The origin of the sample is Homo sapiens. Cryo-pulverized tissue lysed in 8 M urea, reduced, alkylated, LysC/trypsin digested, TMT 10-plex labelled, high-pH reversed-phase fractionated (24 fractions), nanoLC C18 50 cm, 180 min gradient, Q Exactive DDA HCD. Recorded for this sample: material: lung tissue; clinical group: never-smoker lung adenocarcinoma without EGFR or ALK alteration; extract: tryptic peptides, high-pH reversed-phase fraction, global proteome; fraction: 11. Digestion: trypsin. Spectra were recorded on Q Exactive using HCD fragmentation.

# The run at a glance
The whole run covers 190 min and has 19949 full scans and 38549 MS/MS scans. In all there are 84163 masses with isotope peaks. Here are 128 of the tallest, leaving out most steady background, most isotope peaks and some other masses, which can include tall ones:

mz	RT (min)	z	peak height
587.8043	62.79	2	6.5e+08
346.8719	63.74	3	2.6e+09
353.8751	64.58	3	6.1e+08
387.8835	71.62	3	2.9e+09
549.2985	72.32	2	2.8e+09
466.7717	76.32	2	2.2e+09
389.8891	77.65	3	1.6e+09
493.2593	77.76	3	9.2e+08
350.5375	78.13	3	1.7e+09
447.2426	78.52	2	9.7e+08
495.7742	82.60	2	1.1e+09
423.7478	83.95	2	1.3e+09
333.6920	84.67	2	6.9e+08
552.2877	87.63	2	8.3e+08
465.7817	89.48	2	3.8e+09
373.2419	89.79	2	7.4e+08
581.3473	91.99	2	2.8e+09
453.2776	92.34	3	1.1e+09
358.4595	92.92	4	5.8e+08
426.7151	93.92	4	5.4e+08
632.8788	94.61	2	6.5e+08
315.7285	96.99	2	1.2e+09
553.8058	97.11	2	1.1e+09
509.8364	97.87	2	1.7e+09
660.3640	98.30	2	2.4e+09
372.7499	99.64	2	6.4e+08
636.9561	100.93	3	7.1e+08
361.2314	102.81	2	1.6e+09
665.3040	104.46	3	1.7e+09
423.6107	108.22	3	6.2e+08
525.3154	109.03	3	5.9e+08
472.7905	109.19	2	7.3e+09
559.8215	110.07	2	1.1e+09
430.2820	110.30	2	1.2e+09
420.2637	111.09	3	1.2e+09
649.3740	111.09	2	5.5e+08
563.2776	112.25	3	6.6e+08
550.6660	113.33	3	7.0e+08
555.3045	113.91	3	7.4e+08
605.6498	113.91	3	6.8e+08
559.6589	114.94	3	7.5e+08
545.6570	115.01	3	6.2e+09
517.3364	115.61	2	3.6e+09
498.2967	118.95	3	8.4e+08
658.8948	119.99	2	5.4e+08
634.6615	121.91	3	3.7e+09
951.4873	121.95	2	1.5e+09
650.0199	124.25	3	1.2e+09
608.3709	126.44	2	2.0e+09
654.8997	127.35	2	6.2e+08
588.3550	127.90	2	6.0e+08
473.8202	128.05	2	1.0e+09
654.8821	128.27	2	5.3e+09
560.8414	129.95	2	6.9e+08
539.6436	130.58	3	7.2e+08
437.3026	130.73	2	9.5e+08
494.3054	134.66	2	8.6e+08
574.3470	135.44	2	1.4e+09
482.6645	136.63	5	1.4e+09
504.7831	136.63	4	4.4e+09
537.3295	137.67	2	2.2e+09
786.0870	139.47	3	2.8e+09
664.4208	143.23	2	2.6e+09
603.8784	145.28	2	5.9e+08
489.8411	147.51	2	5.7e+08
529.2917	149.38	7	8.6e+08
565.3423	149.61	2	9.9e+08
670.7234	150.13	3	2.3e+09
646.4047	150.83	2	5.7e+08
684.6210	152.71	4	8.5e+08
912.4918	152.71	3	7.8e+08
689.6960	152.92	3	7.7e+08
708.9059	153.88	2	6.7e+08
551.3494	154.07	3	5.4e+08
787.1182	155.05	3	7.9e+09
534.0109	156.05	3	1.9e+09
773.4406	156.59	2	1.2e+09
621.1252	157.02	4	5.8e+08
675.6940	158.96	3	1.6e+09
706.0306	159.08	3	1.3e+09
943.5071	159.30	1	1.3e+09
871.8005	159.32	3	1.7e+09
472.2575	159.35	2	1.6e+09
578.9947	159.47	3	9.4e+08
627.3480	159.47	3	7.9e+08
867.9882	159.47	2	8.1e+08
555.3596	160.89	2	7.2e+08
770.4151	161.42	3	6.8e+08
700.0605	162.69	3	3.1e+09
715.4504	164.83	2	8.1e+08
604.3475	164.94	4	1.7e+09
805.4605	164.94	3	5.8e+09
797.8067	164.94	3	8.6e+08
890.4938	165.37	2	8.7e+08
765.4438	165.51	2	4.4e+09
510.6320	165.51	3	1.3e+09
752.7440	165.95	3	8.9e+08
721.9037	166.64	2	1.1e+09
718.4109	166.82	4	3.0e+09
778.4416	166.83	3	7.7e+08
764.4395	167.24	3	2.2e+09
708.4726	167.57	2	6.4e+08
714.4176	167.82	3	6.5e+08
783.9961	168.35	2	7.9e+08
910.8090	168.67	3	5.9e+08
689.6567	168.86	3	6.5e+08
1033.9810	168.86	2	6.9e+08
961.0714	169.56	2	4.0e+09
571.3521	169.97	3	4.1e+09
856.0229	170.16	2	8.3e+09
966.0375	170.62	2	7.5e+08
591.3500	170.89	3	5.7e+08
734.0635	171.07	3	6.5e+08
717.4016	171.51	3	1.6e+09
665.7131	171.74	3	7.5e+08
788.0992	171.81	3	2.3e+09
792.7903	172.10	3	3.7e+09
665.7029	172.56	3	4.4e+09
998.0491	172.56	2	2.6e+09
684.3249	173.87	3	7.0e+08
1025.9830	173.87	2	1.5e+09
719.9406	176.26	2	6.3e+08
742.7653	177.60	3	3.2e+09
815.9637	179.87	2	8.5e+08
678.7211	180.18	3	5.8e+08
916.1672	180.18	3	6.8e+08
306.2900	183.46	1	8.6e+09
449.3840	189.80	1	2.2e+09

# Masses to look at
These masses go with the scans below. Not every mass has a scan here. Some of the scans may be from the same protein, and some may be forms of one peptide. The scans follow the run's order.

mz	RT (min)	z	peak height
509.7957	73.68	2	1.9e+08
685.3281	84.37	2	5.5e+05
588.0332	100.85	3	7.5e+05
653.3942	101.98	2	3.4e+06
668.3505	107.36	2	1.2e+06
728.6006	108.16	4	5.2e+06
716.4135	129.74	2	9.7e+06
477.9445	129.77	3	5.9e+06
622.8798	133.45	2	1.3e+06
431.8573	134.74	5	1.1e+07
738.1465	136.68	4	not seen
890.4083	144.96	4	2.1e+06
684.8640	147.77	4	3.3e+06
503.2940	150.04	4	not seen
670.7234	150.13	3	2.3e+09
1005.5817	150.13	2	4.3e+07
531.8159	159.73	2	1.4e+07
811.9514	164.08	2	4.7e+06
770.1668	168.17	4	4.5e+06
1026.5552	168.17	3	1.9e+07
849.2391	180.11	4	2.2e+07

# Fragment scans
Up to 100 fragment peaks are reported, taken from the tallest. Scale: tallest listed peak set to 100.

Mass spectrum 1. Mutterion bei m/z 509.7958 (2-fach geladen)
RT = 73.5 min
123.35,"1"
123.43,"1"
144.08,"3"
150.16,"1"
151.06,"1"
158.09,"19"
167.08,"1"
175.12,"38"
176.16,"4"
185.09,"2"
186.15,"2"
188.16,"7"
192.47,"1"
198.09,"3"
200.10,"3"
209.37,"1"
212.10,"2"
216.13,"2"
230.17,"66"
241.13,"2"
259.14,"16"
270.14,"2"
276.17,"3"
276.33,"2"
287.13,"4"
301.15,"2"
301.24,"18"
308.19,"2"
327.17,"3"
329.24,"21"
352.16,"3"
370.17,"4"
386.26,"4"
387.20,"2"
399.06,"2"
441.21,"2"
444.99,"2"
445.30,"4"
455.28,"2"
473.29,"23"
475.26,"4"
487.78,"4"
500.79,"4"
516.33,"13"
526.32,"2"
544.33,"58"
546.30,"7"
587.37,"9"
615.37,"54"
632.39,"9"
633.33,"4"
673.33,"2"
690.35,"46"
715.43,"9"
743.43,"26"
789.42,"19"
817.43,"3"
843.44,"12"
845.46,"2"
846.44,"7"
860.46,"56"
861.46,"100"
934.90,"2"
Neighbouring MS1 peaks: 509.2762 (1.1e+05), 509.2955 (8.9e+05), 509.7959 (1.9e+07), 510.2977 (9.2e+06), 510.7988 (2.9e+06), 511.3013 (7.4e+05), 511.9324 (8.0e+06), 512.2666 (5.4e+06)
Peptide: [TMT6plex]-VGSAAQTR (very high, 99%)
From: ATP synthase F(1) complex subunit alpha, mitochondrial (ATP5F1A, P25705)
Assignments: 158.09 [y1-NH3+]; 175.12 [y1+]; 200.10 [int(AQ)]; 230.17 [cleaved tag]; 259.14 [y2-NH3+]; 276.17 [y2+]; 287.13 [int(GSAA)]; 301.15 [int(AQT)]; 301.24 [a1+]; 329.24 [b1+]; 386.26 [b2+]; 387.20 [y3-NH3+]; 445.30 [a3+]; 455.28 [b3-H2O+]; 473.29 [b3+]; 475.26 [y4+]; 500.79 [precursor-H2O++]; 516.33 [a4+]; 526.32 [b4-H2O+]; 544.33 [b4+]; 546.30 [y5+]; 587.37 [a5+]; 615.37 [b5+]; 633.33 [y6+]; 673.33 [y7-NH3+]; 690.35 [y7+]; 715.43 [a6+]; 743.43 [b6+]

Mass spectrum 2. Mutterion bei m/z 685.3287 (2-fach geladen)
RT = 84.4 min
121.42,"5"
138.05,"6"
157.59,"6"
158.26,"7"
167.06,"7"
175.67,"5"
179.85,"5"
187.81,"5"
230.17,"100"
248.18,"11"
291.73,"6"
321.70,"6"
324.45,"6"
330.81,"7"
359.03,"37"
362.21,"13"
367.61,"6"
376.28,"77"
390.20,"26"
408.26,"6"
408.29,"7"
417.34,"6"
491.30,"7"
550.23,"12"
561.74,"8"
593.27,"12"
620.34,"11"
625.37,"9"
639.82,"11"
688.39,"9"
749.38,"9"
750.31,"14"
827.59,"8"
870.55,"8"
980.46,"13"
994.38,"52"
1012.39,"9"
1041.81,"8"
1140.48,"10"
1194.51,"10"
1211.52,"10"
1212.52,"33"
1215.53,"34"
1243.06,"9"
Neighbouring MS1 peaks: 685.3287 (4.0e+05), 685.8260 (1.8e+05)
Peptide: [TMT6plex]-C[Carbamidomethyl]C[Carbamidomethyl]AEEDK[TMT6plex] (very high, 99%)
From: PHD finger protein 3 (PHF3, Q92576)
Assignments: 230.17 [cleaved tag]; 362.21 [a1+]; 376.28 [y1+]; 390.20 [b1+]; 491.30 [y2+]; 550.23 [b2+]; 593.27 [a3+]; 620.34 [y3+]; 749.38 [y4+]; 750.31 [b4+]; 980.46 [y6+]; 994.38 [b6+]

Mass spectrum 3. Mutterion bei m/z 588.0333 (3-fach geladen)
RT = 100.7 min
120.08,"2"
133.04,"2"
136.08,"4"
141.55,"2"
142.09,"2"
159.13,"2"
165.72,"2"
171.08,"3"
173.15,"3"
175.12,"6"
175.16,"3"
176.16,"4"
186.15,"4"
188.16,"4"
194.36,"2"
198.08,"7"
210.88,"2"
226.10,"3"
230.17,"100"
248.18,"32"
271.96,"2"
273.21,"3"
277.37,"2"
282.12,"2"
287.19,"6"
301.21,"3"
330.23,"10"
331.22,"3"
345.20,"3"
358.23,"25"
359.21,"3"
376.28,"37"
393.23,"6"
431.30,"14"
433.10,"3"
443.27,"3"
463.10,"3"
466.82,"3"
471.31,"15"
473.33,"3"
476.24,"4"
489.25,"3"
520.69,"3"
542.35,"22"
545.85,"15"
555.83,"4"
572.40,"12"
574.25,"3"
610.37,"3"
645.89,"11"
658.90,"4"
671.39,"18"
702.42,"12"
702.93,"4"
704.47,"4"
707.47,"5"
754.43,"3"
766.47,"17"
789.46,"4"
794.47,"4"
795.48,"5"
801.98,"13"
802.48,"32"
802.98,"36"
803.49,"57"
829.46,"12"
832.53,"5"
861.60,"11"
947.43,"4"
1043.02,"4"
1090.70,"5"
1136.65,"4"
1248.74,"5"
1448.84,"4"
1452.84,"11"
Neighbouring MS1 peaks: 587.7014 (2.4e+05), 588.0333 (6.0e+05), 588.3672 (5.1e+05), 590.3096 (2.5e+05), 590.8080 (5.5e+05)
Peptide: [TMT6plex]-GALAETGAGAK[TMT6plex]K[TMT6plex] at M+1 (very high, 99%)
From: Small ribosomal subunit protein uS5m (MRPS5, P82675)
Assignments: 230.17 [cleaved tag]; 287.19 [b1+]; 330.23 [a2+]; 358.23 [b2+]; 376.28 [y1+]; 431.30 [y4++]; 466.82 [y5++]; 471.31 [b3+]; 542.35 [b4+]; 545.85 [y7++]; 610.37 [y8++]; 645.89 [y9++]; 671.39 [b5+]; 754.43 [b6-H2O+]; 829.46 [b7+]; 861.60 [y4+]; 1090.70 [y7+]

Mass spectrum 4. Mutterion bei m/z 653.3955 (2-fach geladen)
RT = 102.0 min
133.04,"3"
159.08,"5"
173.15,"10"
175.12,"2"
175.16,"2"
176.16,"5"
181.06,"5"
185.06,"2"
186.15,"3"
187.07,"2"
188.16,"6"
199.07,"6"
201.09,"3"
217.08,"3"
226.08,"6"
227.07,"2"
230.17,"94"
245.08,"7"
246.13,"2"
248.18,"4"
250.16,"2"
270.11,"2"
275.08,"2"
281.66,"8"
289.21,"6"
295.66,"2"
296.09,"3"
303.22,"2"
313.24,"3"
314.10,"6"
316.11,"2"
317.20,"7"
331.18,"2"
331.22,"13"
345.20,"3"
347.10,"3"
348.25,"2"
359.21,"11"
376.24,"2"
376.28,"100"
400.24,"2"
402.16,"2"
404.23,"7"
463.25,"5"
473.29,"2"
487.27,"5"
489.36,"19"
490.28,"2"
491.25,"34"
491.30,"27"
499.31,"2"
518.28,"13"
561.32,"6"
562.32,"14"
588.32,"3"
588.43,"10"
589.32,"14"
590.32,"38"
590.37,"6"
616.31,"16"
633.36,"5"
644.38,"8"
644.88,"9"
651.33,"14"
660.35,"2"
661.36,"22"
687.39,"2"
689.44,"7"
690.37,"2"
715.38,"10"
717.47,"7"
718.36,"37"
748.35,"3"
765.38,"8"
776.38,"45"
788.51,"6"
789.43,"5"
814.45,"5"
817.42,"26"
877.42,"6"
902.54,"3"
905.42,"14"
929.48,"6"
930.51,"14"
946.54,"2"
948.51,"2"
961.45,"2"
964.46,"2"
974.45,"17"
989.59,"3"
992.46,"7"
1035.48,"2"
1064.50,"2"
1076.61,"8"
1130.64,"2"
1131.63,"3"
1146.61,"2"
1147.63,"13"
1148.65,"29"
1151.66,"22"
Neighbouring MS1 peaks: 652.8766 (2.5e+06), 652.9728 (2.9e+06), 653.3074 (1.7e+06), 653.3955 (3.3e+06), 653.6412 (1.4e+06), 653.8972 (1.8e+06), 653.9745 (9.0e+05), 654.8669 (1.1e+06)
Peptide: [TMT6plex]-SSNAEVIK[TMT6plex] (very high, 99%)
From: Leucine-rich repeat protein SHOC-2 (SHOC2, Q9UQ13)
Assignments: 230.17 [cleaved tag]; 289.21 [a1+]; 317.20 [b1+]; 376.24 [a2+]; 376.28 [y1+]; 402.16 [int(SNAE)]; 404.23 [b2+]; 489.36 [y2+]; 490.28 [a3+]; 518.28 [b3+]; 561.32 [a4+]; 588.43 [y3+]; 589.32 [b4+]; 644.38 [precursor-H2O++]; 644.88 [precursor-NH3++]; 690.37 [a5+]; 717.47 [y4+]; 718.36 [b5+]; 788.51 [y5+]; 789.43 [a6+]; 817.42 [b6+]; 902.54 [y6+]; 930.51 [b7+]; 989.59 [y7+]
Probable co-eluting peptide: [TMT6plex]-EQEVVDK[TMT6plex] [z=2] - 487.27 [b2+]; 491.30 [y2+]; 590.37 [y3+]; 616.31 [b3+]; 689.44 [y4+]; 715.38 [b4+]; 814.45 [b5+]; 929.48 [b6+]; 946.54 [y6+]

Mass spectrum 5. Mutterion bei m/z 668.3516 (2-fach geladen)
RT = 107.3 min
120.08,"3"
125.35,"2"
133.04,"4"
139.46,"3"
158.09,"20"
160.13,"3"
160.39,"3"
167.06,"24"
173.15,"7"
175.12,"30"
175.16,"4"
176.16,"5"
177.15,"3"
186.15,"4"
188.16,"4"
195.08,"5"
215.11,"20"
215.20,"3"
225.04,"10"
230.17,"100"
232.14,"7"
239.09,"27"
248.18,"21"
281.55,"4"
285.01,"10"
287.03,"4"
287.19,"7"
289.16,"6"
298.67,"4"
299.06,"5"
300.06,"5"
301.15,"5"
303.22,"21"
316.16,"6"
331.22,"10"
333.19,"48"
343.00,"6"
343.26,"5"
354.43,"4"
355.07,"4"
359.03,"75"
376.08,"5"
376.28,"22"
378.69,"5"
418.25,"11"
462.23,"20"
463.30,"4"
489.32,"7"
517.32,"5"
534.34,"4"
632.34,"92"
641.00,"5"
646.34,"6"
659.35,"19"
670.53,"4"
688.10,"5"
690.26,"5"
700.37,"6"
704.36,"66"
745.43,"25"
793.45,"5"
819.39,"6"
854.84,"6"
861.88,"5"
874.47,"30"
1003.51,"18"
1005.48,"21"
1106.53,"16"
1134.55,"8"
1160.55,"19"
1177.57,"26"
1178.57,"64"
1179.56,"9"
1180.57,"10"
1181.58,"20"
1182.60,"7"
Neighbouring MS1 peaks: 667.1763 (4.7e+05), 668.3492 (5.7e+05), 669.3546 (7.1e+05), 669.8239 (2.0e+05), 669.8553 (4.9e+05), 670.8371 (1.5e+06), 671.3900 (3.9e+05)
Peptide: [TMT6plex]-TSVDLEETGR (very high, 99%)
From: ATP synthase F(1) complex subunit alpha, mitochondrial (ATP5F1A, P25705)
Assignments: 158.09 [y1-NH3+]; 175.12 [y1+]; 215.11 [y2-NH3+]; 230.17 [cleaved tag]; 232.14 [y2+]; 303.22 [a1+]; 316.16 [y3-NH3+]; 331.22 [b1+]; 333.19 [y3+]; 418.25 [b2+]; 462.23 [y4+]; 489.32 [a3+]; 517.32 [b3+]; 632.34 [b4+]; 659.35 [precursor-H2O++]; 704.36 [y6+]; 745.43 [b5+]; 819.39 [y7+]; 874.47 [b6+]; 1003.51 [b7+]; 1005.48 [y9+]

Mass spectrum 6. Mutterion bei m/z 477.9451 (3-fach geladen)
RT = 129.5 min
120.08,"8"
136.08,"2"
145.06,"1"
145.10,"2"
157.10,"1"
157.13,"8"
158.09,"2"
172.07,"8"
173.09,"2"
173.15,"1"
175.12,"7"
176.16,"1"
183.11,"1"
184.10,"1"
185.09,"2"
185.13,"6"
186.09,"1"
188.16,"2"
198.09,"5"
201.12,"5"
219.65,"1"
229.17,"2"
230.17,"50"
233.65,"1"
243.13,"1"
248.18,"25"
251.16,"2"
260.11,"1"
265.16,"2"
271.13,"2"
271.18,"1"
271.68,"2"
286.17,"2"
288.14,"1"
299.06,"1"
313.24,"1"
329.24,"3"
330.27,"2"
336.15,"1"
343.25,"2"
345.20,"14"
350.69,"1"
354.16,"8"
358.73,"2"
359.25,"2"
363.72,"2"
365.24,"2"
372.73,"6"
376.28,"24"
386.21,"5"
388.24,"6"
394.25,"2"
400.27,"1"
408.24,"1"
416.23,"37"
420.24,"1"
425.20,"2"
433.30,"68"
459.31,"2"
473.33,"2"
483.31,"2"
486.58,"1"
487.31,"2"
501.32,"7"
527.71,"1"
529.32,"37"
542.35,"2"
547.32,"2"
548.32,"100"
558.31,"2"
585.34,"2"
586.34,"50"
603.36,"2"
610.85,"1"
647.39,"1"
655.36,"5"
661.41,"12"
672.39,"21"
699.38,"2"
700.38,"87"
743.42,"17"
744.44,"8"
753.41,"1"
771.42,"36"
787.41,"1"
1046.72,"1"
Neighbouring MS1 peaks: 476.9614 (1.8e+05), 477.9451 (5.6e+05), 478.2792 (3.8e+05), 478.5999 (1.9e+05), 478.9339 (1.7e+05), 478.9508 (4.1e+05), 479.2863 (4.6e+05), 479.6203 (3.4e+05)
Peptide: [TMT6plex]-DALGNAIDGK[TMT6plex] (very high, 99%)
From: ATP synthase F(1) complex subunit alpha, mitochondrial (ATP5F1A, P25705)
Assignments: 157.13 [int(AL-CO)]; 158.09 [int(NA-CO)]; 172.07 [int(GN)]; 185.13 [int(AL)]; 186.09 [int(NA)]; 230.17 [cleaved tag]; 345.20 [b1+]; 359.25 [y1-NH3+]; 376.28 [y1+]; 388.24 [a2+]; 416.23 [b2+]; 433.30 [y2+]; 501.32 [a3+]; 529.32 [b3+]; 548.32 [y3+]; 586.34 [b4+]; 661.41 [y4+]; 672.39 [a5+]; 700.38 [b5+]; 743.42 [a6+]; 753.41 [b6-H2O+]; 771.42 [b6+]

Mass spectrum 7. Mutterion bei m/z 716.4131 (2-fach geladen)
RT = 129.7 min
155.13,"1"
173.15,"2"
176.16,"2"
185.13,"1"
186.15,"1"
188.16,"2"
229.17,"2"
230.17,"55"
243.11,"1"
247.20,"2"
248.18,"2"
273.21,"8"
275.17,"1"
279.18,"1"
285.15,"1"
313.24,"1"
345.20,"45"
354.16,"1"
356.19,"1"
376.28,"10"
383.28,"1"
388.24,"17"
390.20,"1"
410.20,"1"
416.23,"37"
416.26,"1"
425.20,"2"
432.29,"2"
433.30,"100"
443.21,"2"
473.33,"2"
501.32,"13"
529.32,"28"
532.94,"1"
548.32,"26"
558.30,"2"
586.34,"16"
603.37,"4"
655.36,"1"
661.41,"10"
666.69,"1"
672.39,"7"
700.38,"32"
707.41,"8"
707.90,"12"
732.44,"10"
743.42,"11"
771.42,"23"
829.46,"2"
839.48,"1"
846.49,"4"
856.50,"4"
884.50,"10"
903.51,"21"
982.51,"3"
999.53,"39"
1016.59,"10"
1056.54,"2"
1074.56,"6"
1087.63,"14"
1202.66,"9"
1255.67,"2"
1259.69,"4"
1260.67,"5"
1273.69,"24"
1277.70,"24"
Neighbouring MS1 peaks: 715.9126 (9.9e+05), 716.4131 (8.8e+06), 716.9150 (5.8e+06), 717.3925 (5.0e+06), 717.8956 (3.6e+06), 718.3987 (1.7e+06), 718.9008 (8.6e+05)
Same neutral mass as scan 6, in a different charge state and at about the same time. Recurring here: scan 6's b3+, b4+, b5+, b6+, y1+, y2+, y3+ and y4+.
Peptide: [TMT6plex]-DALGNAIDGK[TMT6plex] (very high, 99%)
From: ATP synthase F(1) complex subunit alpha, mitochondrial (ATP5F1A, P25705)
Assignments: 185.13 [int(AL)]; 230.17 [cleaved tag]; 243.11 [int(GNA)]; 285.15 [int(LGN)]; 345.20 [b1+]; 356.19 [int(ALGN)]; 376.28 [y1+]; 388.24 [a2+]; 416.23 [b2+]; 433.30 [y2+]; 501.32 [a3+]; 529.32 [b3+]; 548.32 [y3+]; 586.34 [b4+]; 661.41 [y4+]; 672.39 [a5+]; 700.38 [b5+]; 707.41 [precursor-H2O++]; 707.90 [precursor-NH3++]; 732.44 [y5+]; 743.42 [a6+]; 771.42 [b6+]; 829.46 [y6-NH3+]; 846.49 [y6+]; 856.50 [a7+]; 884.50 [b7+]; 903.51 [y7+]; 982.51 [b8-NH3+]; 999.53 [b8+]; 1016.59 [y8+]; 1056.54 [b9+]; 1087.63 [y9+]

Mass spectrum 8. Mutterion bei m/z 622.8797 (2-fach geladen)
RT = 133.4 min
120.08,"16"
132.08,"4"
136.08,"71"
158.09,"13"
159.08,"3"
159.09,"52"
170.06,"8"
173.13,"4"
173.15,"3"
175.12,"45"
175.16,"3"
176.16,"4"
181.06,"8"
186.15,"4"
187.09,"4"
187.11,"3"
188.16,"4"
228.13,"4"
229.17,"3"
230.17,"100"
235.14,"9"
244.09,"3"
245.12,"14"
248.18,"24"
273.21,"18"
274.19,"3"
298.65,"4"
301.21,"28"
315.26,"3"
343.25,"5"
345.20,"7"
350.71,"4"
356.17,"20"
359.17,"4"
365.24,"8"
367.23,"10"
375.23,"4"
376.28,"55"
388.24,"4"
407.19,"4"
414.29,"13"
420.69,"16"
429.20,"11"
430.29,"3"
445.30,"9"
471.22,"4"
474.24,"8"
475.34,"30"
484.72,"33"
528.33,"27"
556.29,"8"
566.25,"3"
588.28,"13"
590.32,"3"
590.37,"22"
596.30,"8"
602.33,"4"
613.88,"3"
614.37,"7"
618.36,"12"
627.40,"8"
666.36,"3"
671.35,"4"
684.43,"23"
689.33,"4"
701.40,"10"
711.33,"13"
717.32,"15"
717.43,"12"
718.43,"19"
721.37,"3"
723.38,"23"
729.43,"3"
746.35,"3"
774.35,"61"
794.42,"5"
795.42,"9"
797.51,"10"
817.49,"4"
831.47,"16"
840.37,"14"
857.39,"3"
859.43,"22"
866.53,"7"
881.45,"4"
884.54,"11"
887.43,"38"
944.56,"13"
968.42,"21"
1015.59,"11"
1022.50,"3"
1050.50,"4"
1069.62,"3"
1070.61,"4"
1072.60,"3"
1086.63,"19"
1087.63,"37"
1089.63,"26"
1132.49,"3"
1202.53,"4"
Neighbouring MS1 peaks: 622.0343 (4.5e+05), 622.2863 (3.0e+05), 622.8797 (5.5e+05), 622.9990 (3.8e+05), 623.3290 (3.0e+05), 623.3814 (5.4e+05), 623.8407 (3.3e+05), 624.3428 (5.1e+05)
Peptide: [TMT6plex]-AINVGLSVSR (very high, 99%)
From: ATP synthase F(1) complex subunit alpha, mitochondrial (ATP5F1A, P25705)
Assignments: 158.09 [y1-NH3+]; 175.12 [y1+]; 230.17 [cleaved tag]; 245.12 [y2-NH3+]; 273.21 [a1+]; 301.21 [b1+]; 414.29 [b2+]; 528.33 [b3+]; 613.88 [precursor-H2O++]; 614.37 [precursor-NH3++]; 618.36 [y6+]; 627.40 [b4+]; 684.43 [b5+]; 717.43 [y7+]; 797.51 [b6+]; 831.47 [y8+]; 866.53 [b7-H2O+]; 884.54 [b7+]; 944.56 [y9+]

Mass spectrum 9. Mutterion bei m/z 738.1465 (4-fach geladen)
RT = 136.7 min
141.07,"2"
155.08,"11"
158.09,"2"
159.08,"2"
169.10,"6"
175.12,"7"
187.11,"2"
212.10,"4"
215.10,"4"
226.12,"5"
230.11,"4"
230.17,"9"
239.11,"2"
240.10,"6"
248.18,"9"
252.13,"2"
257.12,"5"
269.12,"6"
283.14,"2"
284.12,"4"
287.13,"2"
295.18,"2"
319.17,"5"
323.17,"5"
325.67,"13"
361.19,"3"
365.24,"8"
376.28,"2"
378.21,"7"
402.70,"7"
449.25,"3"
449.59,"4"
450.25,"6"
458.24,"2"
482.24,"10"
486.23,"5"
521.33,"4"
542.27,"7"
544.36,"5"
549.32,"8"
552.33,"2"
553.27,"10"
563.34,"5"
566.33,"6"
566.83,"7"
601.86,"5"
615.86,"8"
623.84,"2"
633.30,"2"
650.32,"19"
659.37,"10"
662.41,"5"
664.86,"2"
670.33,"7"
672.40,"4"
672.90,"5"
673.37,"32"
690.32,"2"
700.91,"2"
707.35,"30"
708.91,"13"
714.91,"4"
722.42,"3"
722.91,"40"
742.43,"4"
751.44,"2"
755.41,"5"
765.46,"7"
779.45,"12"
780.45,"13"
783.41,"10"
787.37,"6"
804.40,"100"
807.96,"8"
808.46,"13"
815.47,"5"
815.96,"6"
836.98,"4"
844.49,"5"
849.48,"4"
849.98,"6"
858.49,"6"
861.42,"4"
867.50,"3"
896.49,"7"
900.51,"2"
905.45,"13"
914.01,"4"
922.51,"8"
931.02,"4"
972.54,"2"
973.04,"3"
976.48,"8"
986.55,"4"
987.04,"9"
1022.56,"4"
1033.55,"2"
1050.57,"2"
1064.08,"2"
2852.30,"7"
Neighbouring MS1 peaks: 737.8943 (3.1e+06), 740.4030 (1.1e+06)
Peptide: [TMT6plex]-VDGNRQIIGYVIGTQQATPGPAYSGR at M+2 (very high, 98%)
From: Cell adhesion molecule CEACAM5 (CEACAM5, P06731)
Assignments: 141.07 [int(GT-H2O)]; 155.08 [int(PG)]; 158.09 [y1-NH3+]; 159.08 [int(GT)]; 169.10 [int(PA)]; 175.12 [y1+]; 212.10 [int(TQ-H2O)]; 226.12 [int(GPA)]; 230.11 [int(TQ)]; 230.17 [cleaved tag]; 252.13 [int(PGP)]; 257.12 [int(QQ)]; 269.12 [int(GTQ-H2O)]; 287.13 [int(GTQ)]; 319.17 [y3+]; 323.17 [int(PGPA)]; 325.67 [y6++]; 402.70 [y8++]; 482.24 [y4+]; 486.23 [int(PGPAY)]; 553.27 [y5+]; 633.30 [y6-NH3+]; 650.32 [y6+]; 664.86 [b10-NH3++]; 673.37 [b10++]; 690.32 [y7-NH3+]; 707.35 [y7+]; 722.91 [b11++]; 779.45 [b12++]; 787.37 [y8-NH3+]; 804.40 [y8+]; 807.96 [b13++]; 808.46 [b13++ iso1]; 849.48 [b14-H2O++]; 849.98 [b14-H2O++ iso1]; 858.49 [b14++]; 905.45 [y9+]; 922.51 [b15++]; 976.48 [y10+]; 986.55 [b16++]; 987.04 [b16++ iso1]; 1064.08 [b18-NH3++]

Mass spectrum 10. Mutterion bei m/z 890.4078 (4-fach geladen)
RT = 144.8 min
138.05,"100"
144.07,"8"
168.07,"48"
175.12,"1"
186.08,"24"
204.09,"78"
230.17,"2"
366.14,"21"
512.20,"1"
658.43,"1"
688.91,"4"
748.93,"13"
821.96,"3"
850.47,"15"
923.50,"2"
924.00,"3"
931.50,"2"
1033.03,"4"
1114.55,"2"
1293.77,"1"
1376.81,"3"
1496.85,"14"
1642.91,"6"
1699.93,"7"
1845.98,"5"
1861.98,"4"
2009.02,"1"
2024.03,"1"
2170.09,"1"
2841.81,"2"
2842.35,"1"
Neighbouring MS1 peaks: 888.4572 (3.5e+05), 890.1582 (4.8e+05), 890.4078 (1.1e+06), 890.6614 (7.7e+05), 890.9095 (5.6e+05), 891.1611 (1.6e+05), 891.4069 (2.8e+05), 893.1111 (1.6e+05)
Peptide: [TMT6plex]-TLTLFNVTR, glycosylated (about 2264 Da of glycan, composition uncertain), taking the precursor as the M+1 isotope peak (high, 90%)
From: Cell adhesion molecule CEACAM5 (CEACAM5, P06731)
Assignments: 138.05 [HexNAc fragment]; 144.07 [HexNAc fragment]; 168.07 [HexNAc-2H2O]; 175.12 [y1+]; 186.08 [HexNAc-H2O]; 204.09 [HexNAc]; 230.17 [cleaved tag]; 366.14 [HexHexNAc]; 512.20 [HexHexNAcFuc]; 658.43 [b4+]; 748.93 [Y1++]; 821.96 [Y1+Fuc++]; 850.47 [y7+]; 923.50 [Y2+Fuc++]; 924.00 [Y2+Fuc++ iso1]; 931.50 [Y3++]; 1293.77 [Y0+]; 1496.85 [Y1+]; 1642.91 [Y1+Fuc+]; 1699.93 [Y2+]; 1845.98 [Y2+Fuc+]; 1861.98 [Y3+]; 2024.03 [Y4+]

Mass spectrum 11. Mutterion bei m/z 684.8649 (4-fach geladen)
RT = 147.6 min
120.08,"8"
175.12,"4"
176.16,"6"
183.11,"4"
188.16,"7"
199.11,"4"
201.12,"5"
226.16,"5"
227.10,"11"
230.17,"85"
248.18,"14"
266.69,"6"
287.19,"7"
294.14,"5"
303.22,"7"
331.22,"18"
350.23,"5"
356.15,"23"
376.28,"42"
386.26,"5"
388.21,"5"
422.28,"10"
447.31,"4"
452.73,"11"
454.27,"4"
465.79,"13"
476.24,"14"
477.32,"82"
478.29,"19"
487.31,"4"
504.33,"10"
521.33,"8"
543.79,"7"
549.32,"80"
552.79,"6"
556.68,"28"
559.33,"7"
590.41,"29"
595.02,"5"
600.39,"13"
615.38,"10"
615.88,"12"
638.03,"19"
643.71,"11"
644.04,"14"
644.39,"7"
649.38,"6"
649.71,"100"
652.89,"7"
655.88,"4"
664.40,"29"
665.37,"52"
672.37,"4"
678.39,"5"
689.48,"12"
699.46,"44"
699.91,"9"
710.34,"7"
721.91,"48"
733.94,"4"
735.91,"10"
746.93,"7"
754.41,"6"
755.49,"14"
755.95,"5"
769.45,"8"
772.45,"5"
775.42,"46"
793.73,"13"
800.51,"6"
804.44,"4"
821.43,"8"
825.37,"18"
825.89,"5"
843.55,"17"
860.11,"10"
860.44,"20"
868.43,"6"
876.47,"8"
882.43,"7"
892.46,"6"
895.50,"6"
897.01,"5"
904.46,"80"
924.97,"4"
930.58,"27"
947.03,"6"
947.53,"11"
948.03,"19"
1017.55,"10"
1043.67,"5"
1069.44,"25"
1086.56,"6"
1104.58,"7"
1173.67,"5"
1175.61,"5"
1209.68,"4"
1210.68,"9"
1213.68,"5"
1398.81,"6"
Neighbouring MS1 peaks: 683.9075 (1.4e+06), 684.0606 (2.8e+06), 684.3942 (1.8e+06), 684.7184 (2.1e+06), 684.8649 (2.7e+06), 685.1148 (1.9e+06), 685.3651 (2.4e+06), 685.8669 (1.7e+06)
Peptide: [TMT6plex]-MDSFDEDLARPSGLLAQERK[TMT6plex] (very high, 99%)
From: Thyroid hormone receptor-associated protein 3 (THRAP3, Q9Y2W1)
Assignments: 120.08 [Imm-F]; 230.17 [cleaved tag]; 266.69 [y2++]; 376.28 [y1+]; 476.24 [b2+]; 487.31 [y6++]; 556.68 [y13+++]; 595.02 [y14+++]; 615.88 [y9++]; 638.03 [y15+++]; 644.39 [y3-NH3+]; 655.88 [y10-NH3++]; 664.40 [y10++]; 710.34 [b4+]; 733.94 [y11-NH3++]; 754.41 [y18+++]; 769.45 [y12-NH3++]; 772.45 [y4-NH3+]; 825.37 [b5+]; 825.89 [b13++]; 882.43 [b14++]; 948.03 [y15-NH3++]; 1069.44 [b7+]

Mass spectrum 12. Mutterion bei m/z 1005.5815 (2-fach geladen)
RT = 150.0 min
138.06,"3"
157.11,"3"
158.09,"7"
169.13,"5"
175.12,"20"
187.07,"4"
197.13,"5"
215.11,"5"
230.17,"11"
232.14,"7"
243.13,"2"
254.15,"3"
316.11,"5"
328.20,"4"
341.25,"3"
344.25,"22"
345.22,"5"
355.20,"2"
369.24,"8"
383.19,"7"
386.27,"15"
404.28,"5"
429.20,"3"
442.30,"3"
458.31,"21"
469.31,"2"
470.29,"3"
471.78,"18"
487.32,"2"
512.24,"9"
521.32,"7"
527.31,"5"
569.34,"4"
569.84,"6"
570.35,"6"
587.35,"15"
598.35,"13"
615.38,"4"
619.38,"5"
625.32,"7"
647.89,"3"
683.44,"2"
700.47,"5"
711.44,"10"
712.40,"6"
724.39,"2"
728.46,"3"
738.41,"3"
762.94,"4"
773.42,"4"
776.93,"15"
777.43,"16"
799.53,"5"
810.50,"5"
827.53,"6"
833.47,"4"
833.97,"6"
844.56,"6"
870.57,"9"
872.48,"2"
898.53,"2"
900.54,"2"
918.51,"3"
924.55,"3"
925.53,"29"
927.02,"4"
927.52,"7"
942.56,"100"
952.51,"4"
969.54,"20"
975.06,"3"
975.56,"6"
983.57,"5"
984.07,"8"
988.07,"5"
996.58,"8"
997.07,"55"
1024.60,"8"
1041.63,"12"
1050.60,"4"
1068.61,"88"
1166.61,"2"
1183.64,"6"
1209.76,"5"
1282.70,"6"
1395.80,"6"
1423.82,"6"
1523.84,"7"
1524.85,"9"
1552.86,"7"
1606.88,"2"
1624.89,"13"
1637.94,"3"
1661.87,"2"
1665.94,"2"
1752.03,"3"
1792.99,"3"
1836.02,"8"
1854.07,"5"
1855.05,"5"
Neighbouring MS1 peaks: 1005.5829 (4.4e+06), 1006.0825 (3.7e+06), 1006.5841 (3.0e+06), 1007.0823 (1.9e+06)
Peptide: [TMT6plex]-RTGAIVDVPVGEELLGR (very high, 99%)
From: ATP synthase F(1) complex subunit alpha, mitochondrial (ATP5F1A, P25705)
Assignments: 157.11 [y1-H2O+]; 158.09 [y1-NH3+]; 169.13 [int(VP-CO)]; 175.12 [y1+]; 187.07 [int(GE)]; 197.13 [int(VP)]; 215.11 [y2-NH3+]; 230.17 [cleaved tag]; 232.14 [y2+]; 243.13 [int(EL)]; 254.15 [int(PVG)]; 316.11 [int(GEE)]; 328.20 [y3-NH3+]; 345.22 [y3+]; 383.19 [int(PVGE)]; 386.27 [b1+]; 429.20 [int(GEEL)]; 458.31 [y4+]; 469.31 [b2-H2O+]; 470.29 [b2-NH3+]; 487.32 [b2+]; 512.24 [int(PVGEE)]; 521.32 [b8++]; 527.31 [b3-NH3+]; 569.34 [y5-H2O+]; 569.84 [b9++]; 587.35 [y5+]; 598.35 [b4-NH3+]; 615.38 [b4+]; 619.38 [b10++]; 625.32 [int(PVGEEL)]; 647.89 [b11++]; 700.47 [a5+]; 711.44 [b5-NH3+]; 728.46 [b5+]; 773.42 [y7+]; 776.93 [b13++]; 777.43 [b13++ iso1]; 799.53 [a6+]; 810.50 [b6-NH3+]; 827.53 [b6+]; 833.47 [b14++]; 833.97 [b14++ iso1]; 872.48 [y8+]; 924.55 [b7-H2O+]; 925.53 [b7-NH3+]; 942.56 [b7+]; 952.51 [y9-NH3+]; 969.54 [y9+]; 996.58 [precursor-H2O++]; 997.07 [precursor-NH3++]; 1024.60 [b8-NH3+]; 1041.63 [b8+]; 1050.60 [y10-H2O+]; 1068.61 [y10+]; 1166.61 [y11-NH3+]; 1183.64 [y11+]; 1282.70 [y12+]; 1423.82 [b12+]; 1523.84 [y15+]; 1524.85 [a13+]; 1552.86 [b13+]; 1606.88 [y16-H2O+]; 1624.89 [y16+]; 1637.94 [a14+]; 1665.94 [b14+]

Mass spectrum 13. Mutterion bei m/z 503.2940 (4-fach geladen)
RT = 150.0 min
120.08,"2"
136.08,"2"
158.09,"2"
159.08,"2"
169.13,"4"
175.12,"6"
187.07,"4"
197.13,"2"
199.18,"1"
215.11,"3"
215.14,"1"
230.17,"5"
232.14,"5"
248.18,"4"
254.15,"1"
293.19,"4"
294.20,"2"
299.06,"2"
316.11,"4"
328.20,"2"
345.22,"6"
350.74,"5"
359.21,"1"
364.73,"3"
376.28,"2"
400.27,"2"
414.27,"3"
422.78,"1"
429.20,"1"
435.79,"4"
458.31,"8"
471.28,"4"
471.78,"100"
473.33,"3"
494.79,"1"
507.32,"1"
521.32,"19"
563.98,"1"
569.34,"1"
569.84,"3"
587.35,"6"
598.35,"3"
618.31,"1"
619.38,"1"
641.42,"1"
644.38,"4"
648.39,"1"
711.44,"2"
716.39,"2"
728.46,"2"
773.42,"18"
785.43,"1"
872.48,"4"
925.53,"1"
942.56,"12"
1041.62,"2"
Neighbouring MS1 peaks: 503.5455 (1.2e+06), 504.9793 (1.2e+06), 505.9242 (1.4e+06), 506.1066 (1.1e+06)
The same neutral mass as scan 12, at another charge and at about the same time. Recurring here: scan 12's b10++, y1+, y2+, y3+, y4+, y5+, y7+ and y8+.
Peptide: [TMT6plex]-RTGAIVDVPVGEELLGR (very high, 99%)
From: ATP synthase F(1) complex subunit alpha, mitochondrial (ATP5F1A, P25705)
Assignments: 158.09 [y1-NH3+]; 159.08 [int(TG)]; 169.13 [int(VP-CO)]; 175.12 [y1+]; 187.07 [int(GE)]; 197.13 [int(VP)]; 215.11 [y2-NH3+]; 230.17 [cleaved tag]; 232.14 [y2+]; 254.15 [int(PVG)]; 316.11 [int(GEE)]; 328.20 [y3-NH3+]; 345.22 [y3+]; 364.73 [b5++]; 414.27 [b6++]; 429.20 [int(GEEL)]; 458.31 [y4+]; 471.78 [b7++]; 521.32 [b8++]; 569.34 [y5-H2O+]; 569.84 [b9++]; 587.35 [y5+]; 598.35 [b4-NH3+]; 619.38 [b10++]; 711.44 [b5-NH3+]; 716.39 [y6+]; 728.46 [b5+]; 773.42 [y7+]; 872.48 [y8+]; 925.53 [b7-NH3+]; 942.56 [b7+]; 1041.62 [b8+]

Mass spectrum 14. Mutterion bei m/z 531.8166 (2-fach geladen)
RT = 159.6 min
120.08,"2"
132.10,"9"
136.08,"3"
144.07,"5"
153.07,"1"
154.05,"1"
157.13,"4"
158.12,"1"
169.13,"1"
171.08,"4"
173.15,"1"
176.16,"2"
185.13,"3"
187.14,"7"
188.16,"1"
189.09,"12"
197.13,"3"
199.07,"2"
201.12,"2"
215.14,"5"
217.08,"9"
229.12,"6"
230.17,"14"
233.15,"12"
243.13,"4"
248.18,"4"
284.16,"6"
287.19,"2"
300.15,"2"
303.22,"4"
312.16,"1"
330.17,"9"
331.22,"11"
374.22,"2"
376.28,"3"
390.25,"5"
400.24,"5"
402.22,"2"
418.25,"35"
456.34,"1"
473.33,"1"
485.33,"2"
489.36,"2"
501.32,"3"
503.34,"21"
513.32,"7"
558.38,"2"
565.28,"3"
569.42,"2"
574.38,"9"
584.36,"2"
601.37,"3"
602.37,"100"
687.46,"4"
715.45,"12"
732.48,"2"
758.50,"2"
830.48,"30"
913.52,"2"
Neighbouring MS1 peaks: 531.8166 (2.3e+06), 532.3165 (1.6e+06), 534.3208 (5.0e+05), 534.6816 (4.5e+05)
Peptide: [TMT6plex]-TSIAIDTI (very high, 99%)
From: ATP synthase F(1) complex subunit alpha, mitochondrial (ATP5F1A, P25705)
Assignments: 132.10 [y1+]; 157.13 [int(IA-CO)]; 185.13 [int(IA)]; 189.09 [int(DT-CO)]; 199.07 [int(DT-H2O)]; 201.12 [int(SI)]; 215.14 [y2-H2O+]; 217.08 [int(DT)]; 229.12 [int(ID)]; 230.17 [cleaved tag]; 233.15 [y2+]; 300.15 [int(AID)]; 303.22 [a1+]; 330.17 [y3-H2O+]; 331.22 [b1+]; 390.25 [a2+]; 400.24 [b2-H2O+]; 418.25 [b2+]; 503.34 [a3+]; 513.32 [b3-H2O+]; 574.38 [a4+]; 584.36 [b4-H2O+]; 602.37 [b4+]; 687.46 [a5+]; 715.45 [b5+]; 830.48 [b6+]; 913.52 [b7-H2O+]

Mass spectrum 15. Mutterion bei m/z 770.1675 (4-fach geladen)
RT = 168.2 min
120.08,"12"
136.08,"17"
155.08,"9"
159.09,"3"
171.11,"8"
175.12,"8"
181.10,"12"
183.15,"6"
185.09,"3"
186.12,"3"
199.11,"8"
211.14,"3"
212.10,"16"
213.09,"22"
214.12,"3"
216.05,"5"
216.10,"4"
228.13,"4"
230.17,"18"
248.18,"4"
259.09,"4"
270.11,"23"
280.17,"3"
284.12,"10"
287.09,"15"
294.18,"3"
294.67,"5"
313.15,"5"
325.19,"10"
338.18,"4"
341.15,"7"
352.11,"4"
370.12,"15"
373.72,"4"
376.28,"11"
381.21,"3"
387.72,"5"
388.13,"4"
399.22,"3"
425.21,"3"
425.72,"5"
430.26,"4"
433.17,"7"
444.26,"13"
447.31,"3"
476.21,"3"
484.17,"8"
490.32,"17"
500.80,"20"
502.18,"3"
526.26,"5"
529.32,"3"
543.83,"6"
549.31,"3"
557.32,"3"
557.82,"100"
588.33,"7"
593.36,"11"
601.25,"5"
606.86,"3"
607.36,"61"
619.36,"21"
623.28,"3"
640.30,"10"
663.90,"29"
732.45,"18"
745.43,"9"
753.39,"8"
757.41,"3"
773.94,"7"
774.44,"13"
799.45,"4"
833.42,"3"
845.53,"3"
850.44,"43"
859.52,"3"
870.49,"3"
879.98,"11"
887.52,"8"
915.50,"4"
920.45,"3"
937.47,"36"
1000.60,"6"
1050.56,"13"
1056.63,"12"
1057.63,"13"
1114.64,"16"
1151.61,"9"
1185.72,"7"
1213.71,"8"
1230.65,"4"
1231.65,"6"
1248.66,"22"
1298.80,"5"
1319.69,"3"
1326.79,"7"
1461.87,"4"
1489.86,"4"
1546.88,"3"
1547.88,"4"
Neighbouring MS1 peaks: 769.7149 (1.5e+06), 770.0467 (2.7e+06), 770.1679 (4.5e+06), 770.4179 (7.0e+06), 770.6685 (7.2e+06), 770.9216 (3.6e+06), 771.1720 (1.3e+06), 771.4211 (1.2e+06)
Peptide: [TMT6plex]-RSDSVILNVLYGPDAPTISPLNTSYR (very high, 99%)
From: Cell adhesion molecule CEACAM5 (CEACAM5, P06731)
Assignments: 136.08 [Imm-Y]; 155.08 [int(GP)]; 171.11 [int(PT-CO)]; 175.12 [y1+]; 181.10 [int(PT-H2O)]; 183.15 [int(PL-CO)]; 185.09 [int(SP)]; 186.12 [int(NV-CO)]; 199.11 [int(PT)]; 211.14 [int(PL)]; 213.09 [int(PD)]; 214.12 [int(NV)]; 216.10 [int(NT)]; 228.13 [int(LN)]; 230.17 [cleaved tag]; 270.11 [int(GPD)]; 284.12 [int(PDA)]; 294.67 [b3++]; 325.19 [int(PLN)]; 338.18 [y2+]; 341.15 [int(GPDA)]; 387.72 [b5++]; 399.22 [int(PTIS)]; 425.21 [y3+]; 425.72 [y7++]; 433.17 [int(YGPD)]; 444.26 [b6++]; 500.80 [b7++]; 526.26 [y4+]; 549.31 [b8-NH3++]; 557.82 [b8++]; 588.33 [b3+]; 607.36 [b9++]; 623.28 [y5-NH3+]; 640.30 [y5+]; 663.90 [b10++]; 745.43 [b11++]; 753.39 [y6+]; 757.41 [b5-NH3+]; 773.94 [b12++]; 774.44 [b12++ iso1]; 833.42 [y7-NH3+]; 850.44 [y7+]; 859.52 [a6+]; 870.49 [b6-NH3+]; 879.98 [b14++]; 887.52 [b6+]; 915.50 [b15++]; 920.45 [y8-NH3+]; 937.47 [y8+]; 1000.60 [b7+]; 1050.56 [y9+]; 1114.64 [b8+]; 1151.61 [y10+]; 1185.72 [a9+]; 1213.71 [b9+]; 1230.65 [y11-H2O+]; 1231.65 [y11-H2O+ iso1]; 1248.66 [y11+]; 1298.80 [a10+]; 1319.69 [y12+]; 1326.79 [b10+]; 1461.87 [a11+]; 1489.86 [b11+]; 1546.88 [b12+]; 1547.88 [b12+ iso1]

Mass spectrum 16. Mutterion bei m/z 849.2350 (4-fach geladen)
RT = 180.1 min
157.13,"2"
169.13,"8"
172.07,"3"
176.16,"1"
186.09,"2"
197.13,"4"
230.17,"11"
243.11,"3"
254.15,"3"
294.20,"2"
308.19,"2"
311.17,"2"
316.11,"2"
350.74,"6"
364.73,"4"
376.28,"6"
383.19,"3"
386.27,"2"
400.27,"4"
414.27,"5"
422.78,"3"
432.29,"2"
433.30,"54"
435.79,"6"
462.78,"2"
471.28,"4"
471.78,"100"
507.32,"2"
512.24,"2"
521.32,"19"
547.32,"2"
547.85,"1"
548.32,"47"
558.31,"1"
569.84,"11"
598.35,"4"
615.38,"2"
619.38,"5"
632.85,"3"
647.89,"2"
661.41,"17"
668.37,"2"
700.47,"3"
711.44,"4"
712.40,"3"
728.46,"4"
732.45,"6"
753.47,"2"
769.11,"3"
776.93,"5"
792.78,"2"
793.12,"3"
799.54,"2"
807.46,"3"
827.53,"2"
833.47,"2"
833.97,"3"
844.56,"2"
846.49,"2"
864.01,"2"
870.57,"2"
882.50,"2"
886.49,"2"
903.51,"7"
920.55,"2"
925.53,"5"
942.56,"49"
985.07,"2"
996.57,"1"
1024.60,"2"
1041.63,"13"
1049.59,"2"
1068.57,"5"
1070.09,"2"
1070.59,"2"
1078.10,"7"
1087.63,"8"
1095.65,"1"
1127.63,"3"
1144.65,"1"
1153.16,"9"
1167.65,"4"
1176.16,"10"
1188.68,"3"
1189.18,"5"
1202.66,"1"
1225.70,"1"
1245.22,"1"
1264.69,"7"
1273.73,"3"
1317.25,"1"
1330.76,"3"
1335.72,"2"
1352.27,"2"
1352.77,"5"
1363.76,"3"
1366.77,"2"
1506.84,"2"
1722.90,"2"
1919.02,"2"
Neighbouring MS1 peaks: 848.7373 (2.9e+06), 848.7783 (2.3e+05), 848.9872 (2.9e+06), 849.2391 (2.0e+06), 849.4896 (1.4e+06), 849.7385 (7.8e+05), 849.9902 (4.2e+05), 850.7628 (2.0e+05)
Peptide: [TMT6plex]-RTGAIVDVPVGEELLGRVVDALGNAIDGK[TMT6plex] at M+2 (high, 90%)
From: ATP synthase F(1) complex subunit alpha, mitochondrial (ATP5F1A, P25705)
Assignments: 169.13 [int(VP-CO)]; 172.07 [int(GN)]; 186.09 [int(NA)]; 197.13 [int(VP)]; 230.17 [cleaved tag]; 243.11 [int(GNA)]; 254.15 [int(PVG)]; 308.19 [b4++]; 316.11 [int(GEE)]; 364.73 [b5++]; 376.28 [y1+]; 383.19 [int(PVGE)]; 386.27 [b1+]; 414.27 [b6++]; 433.30 [y2+]; 462.78 [b7-H2O++]; 471.78 [b7++]; 512.24 [int(PVGEE)]; 521.32 [b8++]; 548.32 [y3+]; 569.84 [b9++]; 598.35 [b4-NH3+]; 615.38 [b4+]; 619.38 [b10++]; 647.89 [b11++]; 661.41 [y4+]; 700.47 [a5+]; 711.44 [b5-NH3+]; 712.40 [b12++]; 728.46 [b5+]; 732.45 [y5+]; 769.11 [b20+++]; 776.93 [b13++]; 792.78 [b21+++]; 793.12 [b21+++ iso1]; 799.54 [a6+]; 807.46 [y14++]; 827.53 [b6+]; 833.47 [b14++]; 833.97 [b14++ iso1]; 846.49 [y6+]; 864.01 [y15++]; 886.49 [y7-NH3+]; 903.51 [y7+]; 920.55 [y16++]; 925.53 [b7-NH3+]; 942.56 [b7+]; 985.07 [y17++]; 996.57 [b17++]; 1024.60 [b8-NH3+]; 1041.63 [b8+]; 1049.59 [y18++]; 1078.10 [y19++]; 1087.63 [y9+]; 1095.65 [b19++]; 1127.63 [y20++]; 1144.65 [b20-NH3++]; 1153.16 [b20++]; 1167.65 [y21-NH3++]; 1176.16 [y21++]; 1188.68 [b21++]; 1189.18 [b21++ iso1]; 1202.66 [y10+]; 1225.70 [y22++]; 1245.22 [b22++]; 1273.73 [b23++]; 1330.76 [b24++]

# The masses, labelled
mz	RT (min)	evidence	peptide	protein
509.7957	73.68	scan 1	[TMT6plex]-VGSAAQTR	ATP5F1A
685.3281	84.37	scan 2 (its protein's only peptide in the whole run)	[TMT6plex]-C[Carbamidomethyl]C[Carbamidomethyl]AEEDK[TMT6plex]	PHF3 (rests on one peptide)
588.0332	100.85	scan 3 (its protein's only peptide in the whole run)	[TMT6plex]-GALAETGAGAK[TMT6plex]K[TMT6plex] at M+1	MRPS5 (rests on one peptide)
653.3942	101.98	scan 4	[TMT6plex]-SSNAEVIK[TMT6plex]	SHOC2
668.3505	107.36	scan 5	[TMT6plex]-TSVDLEETGR	ATP5F1A
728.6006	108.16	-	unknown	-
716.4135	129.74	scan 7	[TMT6plex]-DALGNAIDGK[TMT6plex]	ATP5F1A
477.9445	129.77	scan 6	[TMT6plex]-DALGNAIDGK[TMT6plex]	ATP5F1A
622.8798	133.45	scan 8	[TMT6plex]-AINVGLSVSR	ATP5F1A
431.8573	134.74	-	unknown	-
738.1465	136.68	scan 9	[TMT6plex]-VDGNRQIIGYVIGTQQATPGPAYSGR at M+2	CEACAM5
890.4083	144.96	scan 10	[TMT6plex]-TLTLFNVTR, glycosylated (about 2264 Da of glycan, composition uncertain), taking the precursor as the M+1 isotope peak	CEACAM5
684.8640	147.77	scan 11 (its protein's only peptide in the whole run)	[TMT6plex]-MDSFDEDLARPSGLLAQERK[TMT6plex]	THRAP3 (rests on one peptide)
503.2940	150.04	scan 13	[TMT6plex]-RTGAIVDVPVGEELLGR	ATP5F1A
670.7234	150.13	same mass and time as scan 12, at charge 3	[TMT6plex]-RTGAIVDVPVGEELLGR	ATP5F1A
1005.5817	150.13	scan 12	[TMT6plex]-RTGAIVDVPVGEELLGR	ATP5F1A
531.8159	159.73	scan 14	[TMT6plex]-TSIAIDTI	ATP5F1A
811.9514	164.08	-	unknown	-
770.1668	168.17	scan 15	[TMT6plex]-RSDSVILNVLYGPDAPTISPLNTSYR	CEACAM5
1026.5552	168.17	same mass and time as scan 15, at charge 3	[TMT6plex]-RSDSVILNVLYGPDAPTISPLNTSYR	CEACAM5
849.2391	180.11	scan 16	[TMT6plex]-RTGAIVDVPVGEELLGRVVDALGNAIDGK[TMT6plex] at M+2	ATP5F1A

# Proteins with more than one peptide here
- Scans 1, 5, 6, 7, 8, 12, 13, 14 and 16: 7 peptides of ATP synthase F(1) complex subunit alpha, mitochondrial (ATP5F1A, P25705). These scans cover residues 64-73, 133-161, 219-226 and 407-424 of its 553 residues.
- Scans 9, 10 and 15: 3 peptides of Cell adhesion molecule CEACAM5 (CEACAM5, P06731). These scans cover residues 73-98, 199-207 and 225-250 of its 702 residues.